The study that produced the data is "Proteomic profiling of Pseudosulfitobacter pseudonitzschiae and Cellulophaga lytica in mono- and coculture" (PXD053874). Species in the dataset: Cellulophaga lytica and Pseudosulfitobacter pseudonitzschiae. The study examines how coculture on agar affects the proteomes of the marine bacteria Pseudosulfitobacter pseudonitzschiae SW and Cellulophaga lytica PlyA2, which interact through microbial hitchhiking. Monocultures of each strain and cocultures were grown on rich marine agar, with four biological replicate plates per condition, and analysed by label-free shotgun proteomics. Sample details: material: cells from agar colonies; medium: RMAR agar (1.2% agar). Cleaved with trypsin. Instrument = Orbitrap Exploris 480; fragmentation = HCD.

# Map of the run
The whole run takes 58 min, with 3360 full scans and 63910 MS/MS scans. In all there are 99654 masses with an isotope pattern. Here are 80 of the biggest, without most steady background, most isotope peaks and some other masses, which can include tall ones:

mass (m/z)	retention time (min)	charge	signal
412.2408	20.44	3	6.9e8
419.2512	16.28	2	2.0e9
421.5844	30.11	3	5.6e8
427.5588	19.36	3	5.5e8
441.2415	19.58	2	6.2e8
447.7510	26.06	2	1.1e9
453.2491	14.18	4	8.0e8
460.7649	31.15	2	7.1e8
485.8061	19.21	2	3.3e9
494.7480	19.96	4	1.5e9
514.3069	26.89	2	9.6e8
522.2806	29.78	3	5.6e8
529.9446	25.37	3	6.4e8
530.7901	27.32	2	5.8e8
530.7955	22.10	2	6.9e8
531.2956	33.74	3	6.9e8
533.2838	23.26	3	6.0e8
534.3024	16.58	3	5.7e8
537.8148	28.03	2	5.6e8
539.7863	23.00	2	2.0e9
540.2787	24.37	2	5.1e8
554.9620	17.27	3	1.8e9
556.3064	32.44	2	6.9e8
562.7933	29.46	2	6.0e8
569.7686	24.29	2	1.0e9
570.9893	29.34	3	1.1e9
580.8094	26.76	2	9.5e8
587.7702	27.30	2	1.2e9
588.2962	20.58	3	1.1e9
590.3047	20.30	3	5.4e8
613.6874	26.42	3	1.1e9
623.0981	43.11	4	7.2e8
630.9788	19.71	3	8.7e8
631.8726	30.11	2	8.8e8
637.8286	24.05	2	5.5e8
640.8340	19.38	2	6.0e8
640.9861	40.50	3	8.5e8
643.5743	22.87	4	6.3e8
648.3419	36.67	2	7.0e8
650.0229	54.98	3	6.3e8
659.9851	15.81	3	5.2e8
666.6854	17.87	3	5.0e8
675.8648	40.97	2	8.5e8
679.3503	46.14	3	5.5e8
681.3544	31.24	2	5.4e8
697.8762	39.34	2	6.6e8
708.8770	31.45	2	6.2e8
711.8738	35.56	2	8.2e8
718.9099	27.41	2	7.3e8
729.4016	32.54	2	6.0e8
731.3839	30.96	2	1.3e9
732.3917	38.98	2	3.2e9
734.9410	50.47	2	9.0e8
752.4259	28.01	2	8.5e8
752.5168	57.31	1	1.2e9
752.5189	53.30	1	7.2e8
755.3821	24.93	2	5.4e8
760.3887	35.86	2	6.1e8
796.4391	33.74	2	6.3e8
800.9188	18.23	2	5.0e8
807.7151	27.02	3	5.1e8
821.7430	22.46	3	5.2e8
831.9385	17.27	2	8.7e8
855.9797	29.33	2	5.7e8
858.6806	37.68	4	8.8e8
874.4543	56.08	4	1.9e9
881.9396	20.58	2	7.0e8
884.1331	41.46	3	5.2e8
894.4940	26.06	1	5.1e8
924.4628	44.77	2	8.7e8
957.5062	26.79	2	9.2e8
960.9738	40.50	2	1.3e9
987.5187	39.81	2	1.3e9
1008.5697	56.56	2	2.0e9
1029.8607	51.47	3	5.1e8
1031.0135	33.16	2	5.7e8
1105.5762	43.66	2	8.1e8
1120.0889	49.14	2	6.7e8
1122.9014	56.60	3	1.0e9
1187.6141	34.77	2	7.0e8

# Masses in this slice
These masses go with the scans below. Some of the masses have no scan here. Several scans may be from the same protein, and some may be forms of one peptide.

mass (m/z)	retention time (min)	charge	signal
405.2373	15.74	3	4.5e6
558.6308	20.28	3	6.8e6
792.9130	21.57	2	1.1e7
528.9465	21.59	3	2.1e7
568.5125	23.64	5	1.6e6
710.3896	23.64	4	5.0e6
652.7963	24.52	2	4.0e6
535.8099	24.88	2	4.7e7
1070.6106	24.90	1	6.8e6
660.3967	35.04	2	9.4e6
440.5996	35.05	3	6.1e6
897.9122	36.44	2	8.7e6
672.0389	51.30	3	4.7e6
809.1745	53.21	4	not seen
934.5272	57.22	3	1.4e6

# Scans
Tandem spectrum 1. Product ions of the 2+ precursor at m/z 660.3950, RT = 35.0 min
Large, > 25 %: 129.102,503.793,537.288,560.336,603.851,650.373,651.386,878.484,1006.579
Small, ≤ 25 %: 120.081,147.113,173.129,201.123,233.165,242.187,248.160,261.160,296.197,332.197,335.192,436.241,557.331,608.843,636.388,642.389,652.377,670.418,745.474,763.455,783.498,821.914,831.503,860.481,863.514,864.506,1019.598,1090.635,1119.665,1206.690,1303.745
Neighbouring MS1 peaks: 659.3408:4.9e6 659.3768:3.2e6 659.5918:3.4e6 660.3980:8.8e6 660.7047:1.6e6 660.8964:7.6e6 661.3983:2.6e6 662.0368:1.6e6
Best match: LSLKDLLTTSTK (prob. 0.99)
From: Magnesium transporter MgtE (Celly_1763, F0RBG5)
Explained peaks: y1-H2O 129.102; y1 147.113; a2 173.129; b2 201.123; int. LK 242.187; y2 248.160; b3-H2O 296.197; y3 335.192; y4 436.241; y9(2+) 503.793; y5 537.288; b5 557.331; y10(2+) 560.336; y11(2+) 603.851; y6 650.373; prec-H2O(2+) 651.386; b6 670.418; y7 763.455; b7 783.498; y8-H2O 860.481; y8 878.484; y9 1006.579; y10 1119.665; y11 1206.690

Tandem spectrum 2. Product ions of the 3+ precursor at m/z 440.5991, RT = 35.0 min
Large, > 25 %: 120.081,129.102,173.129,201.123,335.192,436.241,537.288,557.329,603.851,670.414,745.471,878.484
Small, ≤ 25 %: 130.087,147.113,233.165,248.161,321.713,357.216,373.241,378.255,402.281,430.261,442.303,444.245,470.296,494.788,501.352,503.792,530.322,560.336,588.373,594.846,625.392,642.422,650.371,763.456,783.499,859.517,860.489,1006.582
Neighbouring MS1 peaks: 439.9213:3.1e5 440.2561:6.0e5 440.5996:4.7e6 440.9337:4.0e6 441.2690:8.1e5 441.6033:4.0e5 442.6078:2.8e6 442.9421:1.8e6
Same neutral mass as scan 1, in a different charge state and at about the same time. The peaks in common include scan 1's y5, y6, y7, y8, y9, y9(2+), y10(2+) and y11(2+).
Best match: LSLKDLLTTSTK (prob. 0.99)
From: Magnesium transporter MgtE (Celly_1763, F0RBG5)
Explained peaks: y1-H2O 129.102; y1-NH3 130.087; y1 147.113; a2 173.129; b2 201.123; y2 248.161; y3 335.192; int. LKD 357.216; y4 436.241; b4 442.303; int. SLKD 444.245; int. LKDL 470.296; y9-H2O(2+) 494.788; y9(2+) 503.792; y5 537.288; b5 557.329; y10(2+) 560.336; y11-H2O(2+) 594.846; y11(2+) 603.851; a6 642.422; y6 650.371; b6 670.414; y7 763.456; b7 783.499; y8 878.484; y9 1006.582

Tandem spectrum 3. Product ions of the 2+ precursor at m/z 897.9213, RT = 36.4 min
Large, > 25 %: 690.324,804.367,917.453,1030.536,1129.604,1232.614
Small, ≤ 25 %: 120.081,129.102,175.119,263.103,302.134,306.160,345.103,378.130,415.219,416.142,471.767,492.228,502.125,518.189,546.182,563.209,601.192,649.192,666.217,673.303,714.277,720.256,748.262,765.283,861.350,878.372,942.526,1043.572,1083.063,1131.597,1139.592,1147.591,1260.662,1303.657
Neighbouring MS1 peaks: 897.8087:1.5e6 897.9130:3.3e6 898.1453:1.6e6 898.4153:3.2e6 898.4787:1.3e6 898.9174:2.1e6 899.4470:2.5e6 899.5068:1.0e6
Best match: no confident match

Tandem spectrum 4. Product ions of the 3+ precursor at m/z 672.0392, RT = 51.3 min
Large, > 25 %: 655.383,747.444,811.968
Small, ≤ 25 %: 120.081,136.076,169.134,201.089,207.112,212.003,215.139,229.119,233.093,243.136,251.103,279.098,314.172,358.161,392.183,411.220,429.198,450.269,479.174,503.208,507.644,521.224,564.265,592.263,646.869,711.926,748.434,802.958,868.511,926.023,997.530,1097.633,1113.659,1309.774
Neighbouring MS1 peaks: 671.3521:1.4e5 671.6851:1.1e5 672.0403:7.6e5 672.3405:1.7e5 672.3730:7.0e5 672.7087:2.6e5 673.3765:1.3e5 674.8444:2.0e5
Best match: YDLEAIPVVDEIGRLVGR (prob. 0.90)
From: Magnesium transporter MgtE (Celly_1763, F0RBG5)
Explained peaks: immonium Y 136.076; int. EA 201.089; int. LE-CO 215.139; int. DL 229.119; int. LE 243.136; a2 251.103; b2 279.098; int. LEA 314.172; int. DLE 358.161; b3 392.183; int. DLEA 429.198; y8(2+) 450.269; b4-H2O 503.208; b4 521.224; a5 564.265; b5 592.263; y12-NH3(2+) 646.869; y12(2+) 655.383; y13(2+) 711.926; y14(2+) 747.444; y15-H2O(2+) 802.958; y15(2+) 811.968; y16(2+) 868.511; y17(2+) 926.023; y12 1309.774

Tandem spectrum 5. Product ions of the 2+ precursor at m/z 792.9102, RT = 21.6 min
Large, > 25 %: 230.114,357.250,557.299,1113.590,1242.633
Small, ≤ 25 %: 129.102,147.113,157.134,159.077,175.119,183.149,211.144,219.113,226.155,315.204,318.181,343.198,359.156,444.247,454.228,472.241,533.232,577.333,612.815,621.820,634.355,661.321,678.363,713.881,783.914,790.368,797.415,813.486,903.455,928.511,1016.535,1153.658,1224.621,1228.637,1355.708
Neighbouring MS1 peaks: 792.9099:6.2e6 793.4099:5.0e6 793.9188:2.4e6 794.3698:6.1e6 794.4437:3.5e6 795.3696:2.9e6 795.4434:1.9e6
Best match: SAAIEPILEKNEDR (prob. 0.90)
From: ribonucleoside-diphosphate reductase (Celly_1671, F0RAT9)
Explained peaks: b2 159.077; y1 175.119; int. PI-CO 183.149; int. PI 211.144; b3 230.114; a4 315.204; b4 343.198; a5 444.247; b5-H2O 454.228; b5 472.241; y4 533.232; y9(2+) 557.299; y10-H2O(2+) 612.815; y10(2+) 621.820; y5 661.321; y11(2+) 678.363; y12(2+) 713.881; prec-H2O(2+) 783.914; y6 790.368; y7 903.455; y8 1016.535; y9 1113.590; y10-H2O 1224.621; y10 1242.633; y11 1355.708

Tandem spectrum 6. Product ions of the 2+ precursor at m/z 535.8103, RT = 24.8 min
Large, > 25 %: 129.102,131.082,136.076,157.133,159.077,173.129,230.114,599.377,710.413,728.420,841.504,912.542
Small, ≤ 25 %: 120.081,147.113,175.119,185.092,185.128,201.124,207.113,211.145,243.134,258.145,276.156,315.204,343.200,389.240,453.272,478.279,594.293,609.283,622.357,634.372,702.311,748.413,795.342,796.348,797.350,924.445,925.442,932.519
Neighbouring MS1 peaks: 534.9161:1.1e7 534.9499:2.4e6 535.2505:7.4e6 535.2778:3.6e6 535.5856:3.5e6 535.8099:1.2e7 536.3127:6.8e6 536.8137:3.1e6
Relative to scan 5, the neutral mass is about 514.20 Da lighter. Recurring here: that scan's b2, b3 and b4. Shifted by that mass: that scan's y9 to 599.377 (y5 here), y10 to 728.420 (y6 here), y11 to 841.504 (y7 here).
Best match: SAAIEPILEK (prob. 0.99)
From: ribonucleoside-diphosphate reductase (Celly_1671, F0RAT9)
Explained peaks: y1-H2O 129.102; a2 131.082; y1 147.113; int. AI-CO 157.133; b2 159.077; int. AI 185.128; int. PI 211.145; b3 230.114; int. IE 243.134; y2-H2O 258.145; y2 276.156; a4 315.204; b4 343.200; y3 389.240; int. IEPI 453.272; y5 599.377; y6-H2O 710.413; y6 728.420; y7 841.504; y8 912.542

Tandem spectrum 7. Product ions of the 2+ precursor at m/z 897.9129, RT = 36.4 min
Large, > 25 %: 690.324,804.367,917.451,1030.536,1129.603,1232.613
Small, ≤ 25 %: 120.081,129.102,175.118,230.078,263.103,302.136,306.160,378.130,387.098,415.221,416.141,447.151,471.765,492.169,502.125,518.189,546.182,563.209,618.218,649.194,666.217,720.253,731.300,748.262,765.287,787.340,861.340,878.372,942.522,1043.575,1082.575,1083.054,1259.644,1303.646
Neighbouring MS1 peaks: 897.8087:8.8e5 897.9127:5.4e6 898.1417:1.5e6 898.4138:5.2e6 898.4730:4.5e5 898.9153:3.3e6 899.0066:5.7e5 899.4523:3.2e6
Best match: no peptide assigned

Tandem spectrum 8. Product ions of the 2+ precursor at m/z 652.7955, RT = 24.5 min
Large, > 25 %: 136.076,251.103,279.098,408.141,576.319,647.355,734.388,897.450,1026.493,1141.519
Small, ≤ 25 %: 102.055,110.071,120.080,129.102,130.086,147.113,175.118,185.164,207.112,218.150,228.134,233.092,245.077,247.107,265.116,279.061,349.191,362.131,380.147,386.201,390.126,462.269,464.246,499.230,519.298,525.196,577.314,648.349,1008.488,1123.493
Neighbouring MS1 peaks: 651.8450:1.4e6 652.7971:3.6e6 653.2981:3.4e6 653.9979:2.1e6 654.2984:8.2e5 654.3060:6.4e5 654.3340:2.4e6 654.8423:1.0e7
Best match: YDEYSAGGLMAK (prob. 0.99)
From: Magnesium transporter MgtE (Celly_1763, F0RBG5)
Explained peaks: immonium E 102.055; y1-H2O 129.102; y1-NH3 130.086; immonium Y 136.076; y1 147.113; y2 218.150; int. GGL 228.134; int. DE 245.077; a2 251.103; b2 279.098; y3 349.191; a3 380.147; b3-H2O 390.126; b3 408.141; y5 519.298; y6 576.319; y7 647.355; y8 734.388; y9 897.450; y10-H2O 1008.488; y10 1026.493; y11 1141.519

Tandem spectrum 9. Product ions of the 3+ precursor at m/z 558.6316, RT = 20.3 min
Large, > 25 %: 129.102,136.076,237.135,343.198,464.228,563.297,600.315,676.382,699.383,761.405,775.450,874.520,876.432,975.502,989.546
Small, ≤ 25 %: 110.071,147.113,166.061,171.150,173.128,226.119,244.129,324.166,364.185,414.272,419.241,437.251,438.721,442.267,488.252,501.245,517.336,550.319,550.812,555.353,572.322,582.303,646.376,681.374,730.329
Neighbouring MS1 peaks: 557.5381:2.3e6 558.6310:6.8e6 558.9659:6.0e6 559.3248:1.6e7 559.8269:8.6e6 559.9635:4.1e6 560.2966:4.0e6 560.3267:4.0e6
Best match: VHSIYVVDDEEKLK (prob. 0.99)
From: Magnesium transporter MgtE (Celly_1763, F0RBG5)
Explained peaks: immonium H 110.071; y1-H2O 129.102; immonium Y 136.076; y1 147.113; b2 237.135; b3 324.166; int. SIY 364.185; b4-H2O 419.241; b4 437.251; y7(2+) 438.721; y8(2+) 488.252; int. HSIY 501.245; y4 517.336; a5 572.322; b5-H2O 582.303; b5 600.315; y5 646.376; b6-H2O 681.374; b6 699.383; y6 761.405; y7 876.432; y8 975.502

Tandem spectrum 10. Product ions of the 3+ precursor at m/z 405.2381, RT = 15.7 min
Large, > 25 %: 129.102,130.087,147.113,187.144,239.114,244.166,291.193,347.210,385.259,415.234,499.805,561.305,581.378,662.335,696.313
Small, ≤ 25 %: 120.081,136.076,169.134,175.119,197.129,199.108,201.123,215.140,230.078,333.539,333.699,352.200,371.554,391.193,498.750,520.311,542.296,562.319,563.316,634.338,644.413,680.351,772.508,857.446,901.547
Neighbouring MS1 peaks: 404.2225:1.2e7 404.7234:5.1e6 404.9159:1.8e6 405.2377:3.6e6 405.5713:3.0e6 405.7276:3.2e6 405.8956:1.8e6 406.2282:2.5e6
Best match: THIKDVYIPK (prob. 0.99)
From: Magnesium transporter MgtE (Celly_1763, F0RBG5)
Explained peaks: y1-H2O 129.102; y1-NH3 130.087; immonium Y 136.076; y1 147.113; b2 239.114; y2 244.166; b3 352.200; y9(3+) 371.554; y4 520.311; b7 857.446

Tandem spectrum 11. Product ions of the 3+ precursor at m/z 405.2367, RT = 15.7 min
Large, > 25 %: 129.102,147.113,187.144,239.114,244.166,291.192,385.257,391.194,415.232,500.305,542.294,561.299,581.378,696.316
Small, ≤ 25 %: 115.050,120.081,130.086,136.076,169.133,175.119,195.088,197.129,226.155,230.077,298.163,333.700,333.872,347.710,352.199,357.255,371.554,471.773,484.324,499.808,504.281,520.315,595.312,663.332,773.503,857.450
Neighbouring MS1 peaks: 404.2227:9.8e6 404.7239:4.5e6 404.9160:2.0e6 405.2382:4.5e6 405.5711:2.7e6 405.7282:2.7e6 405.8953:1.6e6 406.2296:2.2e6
Same precursor as scan 10 and at about the same time. The peaks in common include scan 10's b2, b3, b7, y1, y2, y4 and y9(3+).
Best match: THIKDVYIPK (prob. 0.99)
From: Magnesium transporter MgtE (Celly_1763, F0RBG5)
Explained peaks: y1-H2O 129.102; y1-NH3 130.086; immonium Y 136.076; y1 147.113; y2-H2O 226.155; b2 239.114; y2 244.166; b5(2+) 298.163; b3 352.199; y3 357.255; y9(3+) 371.554; y4 520.315; b5 595.312; b7 857.450
Probable second peptide in the scan: GGDPVPLR (2+), giving b2 115.050; y1 175.119; b3 230.077; y3 385.257; y4 484.324; y5 581.378

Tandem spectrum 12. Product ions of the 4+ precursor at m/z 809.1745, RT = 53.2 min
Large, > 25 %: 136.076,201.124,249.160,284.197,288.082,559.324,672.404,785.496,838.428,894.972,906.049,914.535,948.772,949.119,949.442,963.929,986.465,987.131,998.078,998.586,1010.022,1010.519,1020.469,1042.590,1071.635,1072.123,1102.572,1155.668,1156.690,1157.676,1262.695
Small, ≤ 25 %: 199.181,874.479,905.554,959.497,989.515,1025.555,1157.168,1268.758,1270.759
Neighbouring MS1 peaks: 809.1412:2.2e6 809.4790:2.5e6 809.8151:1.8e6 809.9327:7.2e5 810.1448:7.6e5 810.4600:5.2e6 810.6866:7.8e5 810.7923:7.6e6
Best match: LLESDKTSDILTELDEDVRESILGNLSTK (prob. 0.60)
From: Magnesium transporter MgtE (Celly_1763, F0RBG5), if the peptide is right
Explained peaks: a2 199.181; y15(2+) 838.428; y16(2+) 894.972; y9-H2O 914.535; y17(2+) 959.497; y18(2+) 1010.022; y18(2+) iso1 1010.519; b10 1102.572
Probable second peptide in the scan: IGLFGGAGVGKTVLIQELINNIAK (3+), giving b3 284.197; y5 559.324; y6 672.404; y7 785.496; y9 1042.590; b13 1157.676; y11 1268.758; b14 1270.759

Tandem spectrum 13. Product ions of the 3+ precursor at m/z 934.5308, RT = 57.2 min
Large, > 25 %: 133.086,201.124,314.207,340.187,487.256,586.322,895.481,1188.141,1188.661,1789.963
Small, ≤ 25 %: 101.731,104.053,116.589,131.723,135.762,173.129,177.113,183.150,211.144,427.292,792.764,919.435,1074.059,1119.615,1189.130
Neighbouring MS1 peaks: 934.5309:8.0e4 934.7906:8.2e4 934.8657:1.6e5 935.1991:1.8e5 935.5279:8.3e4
Best match: SILLPIEFVPETMLVSDILDSLTKK (prob. 0.60)
From: CBS domain containing protein (Celly_0797, F0RCF2), if the peptide is right
Explained peaks: immonium M 104.053; a2 173.129; int. LP-CO 183.150; b2 201.124; int. LP 211.144; b3 314.207; int. PIE 340.187; b4 427.292; int. PIEF 487.256; int. PIEFV 586.322; y16(2+) 895.481; y21(2+) 1188.141; y16 1789.963

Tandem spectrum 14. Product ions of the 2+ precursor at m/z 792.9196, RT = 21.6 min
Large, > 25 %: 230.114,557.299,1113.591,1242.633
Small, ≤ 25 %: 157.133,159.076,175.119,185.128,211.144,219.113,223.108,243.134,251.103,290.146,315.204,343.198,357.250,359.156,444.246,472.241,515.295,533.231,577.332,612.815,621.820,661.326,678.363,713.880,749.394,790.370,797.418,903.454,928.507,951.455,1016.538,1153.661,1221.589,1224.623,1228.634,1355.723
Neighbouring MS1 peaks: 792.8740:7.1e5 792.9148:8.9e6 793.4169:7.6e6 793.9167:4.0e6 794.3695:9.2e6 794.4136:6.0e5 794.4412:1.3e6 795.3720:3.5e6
Same precursor as scan 5 and at about the same time. The peaks in common include that scan's y8, y9, y9(2+), y10, y10(2+), y11, y11(2+) and y12(2+).
Best match: SAAIEPILEKNEDR (prob. 0.99)
From: ribonucleoside-diphosphate reductase (Celly_1671, F0RAT9)
Explained peaks: int. AI-CO 157.133; b2 159.076; y1 175.119; int. AI 185.128; int. PI 211.144; b3 230.114; int. IE 243.134; y2 290.146; a4 315.204; b4 343.198; a5 444.246; b5 472.241; y4 533.231; y9(2+) 557.299; y10-H2O(2+) 612.815; y10(2+) 621.820; y5 661.326; y11(2+) 678.363; y12(2+) 713.880; y13(2+) 749.394; y6 790.370; y7 903.454; y8 1016.538; y9 1113.591; y10-H2O 1224.623; y10 1242.633; y11 1355.723

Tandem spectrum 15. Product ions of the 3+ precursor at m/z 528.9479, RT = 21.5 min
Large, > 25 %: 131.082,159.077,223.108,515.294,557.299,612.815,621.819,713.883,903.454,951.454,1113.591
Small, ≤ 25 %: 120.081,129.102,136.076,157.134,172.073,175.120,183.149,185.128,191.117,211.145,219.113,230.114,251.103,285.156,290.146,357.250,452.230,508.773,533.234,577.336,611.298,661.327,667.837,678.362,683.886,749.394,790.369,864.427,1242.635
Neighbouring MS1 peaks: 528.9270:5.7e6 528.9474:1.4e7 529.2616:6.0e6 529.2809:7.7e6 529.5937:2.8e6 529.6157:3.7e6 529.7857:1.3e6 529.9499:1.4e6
The same neutral mass as scan 14, in a different charge state and at about the same time. The peaks in common include scan 14's y7, y9, y9(2+), y10, y10(2+), y11(2+), y12(2+) and y13(2+).
Best match: SAAIEPILEKNEDR (prob. 0.99)
From: ribonucleoside-diphosphate reductase (Celly_1671, F0RAT9)
Explained peaks: a2 131.082; int. AI-CO 157.134; b2 159.077; y1 175.120; int. PI-CO 183.149; int. AI 185.128; int. PI 211.145; b3 230.114; y2 290.146; y7(2+) 452.230; y8(2+) 508.773; y4 533.234; y9(2+) 557.299; y10-H2O(2+) 612.815; y10(2+) 621.819; y5 661.327; y11(2+) 678.362; y12(2+) 713.883; y13(2+) 749.394; y6 790.369; y7 903.454; y9 1113.591; y10 1242.635

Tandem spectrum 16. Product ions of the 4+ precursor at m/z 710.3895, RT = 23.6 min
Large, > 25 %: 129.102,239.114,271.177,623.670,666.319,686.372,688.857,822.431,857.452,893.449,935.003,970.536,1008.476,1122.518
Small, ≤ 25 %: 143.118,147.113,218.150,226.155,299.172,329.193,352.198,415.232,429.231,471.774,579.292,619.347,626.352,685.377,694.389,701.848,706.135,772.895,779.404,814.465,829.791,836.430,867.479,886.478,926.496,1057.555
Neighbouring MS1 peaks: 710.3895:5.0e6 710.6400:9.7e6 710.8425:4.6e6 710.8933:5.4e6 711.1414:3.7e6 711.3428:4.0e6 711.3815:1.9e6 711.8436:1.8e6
Relative to scan 10, this peptide measures about 1624.84 Da heavier. Shared peaks include scan 10's b2, b3, b7 and y1.
Best match: THIKDVYIPKVDSVSVNEKPEEIAK (prob. 0.99)
From: Magnesium transporter MgtE (Celly_1763, F0RBG5)
Explained peaks: y1-H2O 129.102; y1 147.113; y2 218.150; int. PK 226.155; b2 239.114; b3 352.198; b7(2+) 429.231; y17(3+) 623.670; int. PKVDSV 626.352; y6 686.372; b6 694.389; prec-NH3(4+) 706.135; y14(2+) 772.895; y7 814.465; y15(2+) 822.431; y22(3+) 829.791; b7 857.452; y23(3+) 867.479; y16(2+) 886.478; y17(2+) 935.003; b8 970.536; y9 1057.555
Probable second peptide in the scan: GAGINDGGLSSYGPR (2+), giving b4 299.172; y3 329.193; y5 579.292; y6 666.319; y7 779.404; y8 836.430; y9 893.449; y10 1008.476; y11 1122.518

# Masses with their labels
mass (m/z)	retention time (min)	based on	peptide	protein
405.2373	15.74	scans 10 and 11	THIKDVYIPK	Magnesium transporter MgtE (F0RBG5)
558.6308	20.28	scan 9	VHSIYVVDDEEKLK	Magnesium transporter MgtE (F0RBG5)
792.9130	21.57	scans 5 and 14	SAAIEPILEKNEDR	ribonucleoside-diphosphate reductase (F0RAT9)
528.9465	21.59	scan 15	SAAIEPILEKNEDR	ribonucleoside-diphosphate reductase (F0RAT9)
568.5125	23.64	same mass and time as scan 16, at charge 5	THIKDVYIPKVDSVSVNEKPEEIAK	Magnesium transporter MgtE (F0RBG5)
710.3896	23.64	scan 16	THIKDVYIPKVDSVSVNEKPEEIAK	Magnesium transporter MgtE (F0RBG5)
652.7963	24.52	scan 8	YDEYSAGGLMAK	Magnesium transporter MgtE (F0RBG5)
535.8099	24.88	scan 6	SAAIEPILEK	ribonucleoside-diphosphate reductase (F0RAT9)
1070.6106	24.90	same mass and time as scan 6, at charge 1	SAAIEPILEK	ribonucleoside-diphosphate reductase (F0RAT9)
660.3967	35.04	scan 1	LSLKDLLTTSTK	Magnesium transporter MgtE (F0RBG5)
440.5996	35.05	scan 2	LSLKDLLTTSTK	Magnesium transporter MgtE (F0RBG5)
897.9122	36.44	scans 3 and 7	no label	-
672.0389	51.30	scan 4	YDLEAIPVVDEIGRLVGR	Magnesium transporter MgtE (F0RBG5)
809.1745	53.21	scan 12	LLESDKTSDILTELDEDVRESILGNLSTK (uncertain)	Magnesium transporter MgtE (F0RBG5), if the peptide is right
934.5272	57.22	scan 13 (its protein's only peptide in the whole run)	SILLPIEFVPETMLVSDILDSLTKK (uncertain)	CBS domain containing protein (F0RCF2), if the peptide is right (rests on one peptide)

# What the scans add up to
- Scans 1, 2, 4, 8, 9, 10, 11 and 16: 6 peptides of Magnesium transporter MgtE (Celly_1763, F0RBG5). These scans cover residues 132-143, 171-184, 187-223 and 228-245 of its 448 residues. Scan 12 may belong here too.
- Scans 5, 6, 14 and 15: 2 peptides of ribonucleoside-diphosphate reductase (Celly_1671, F0RAT9). These scans cover residues 2-15 of its 328 residues.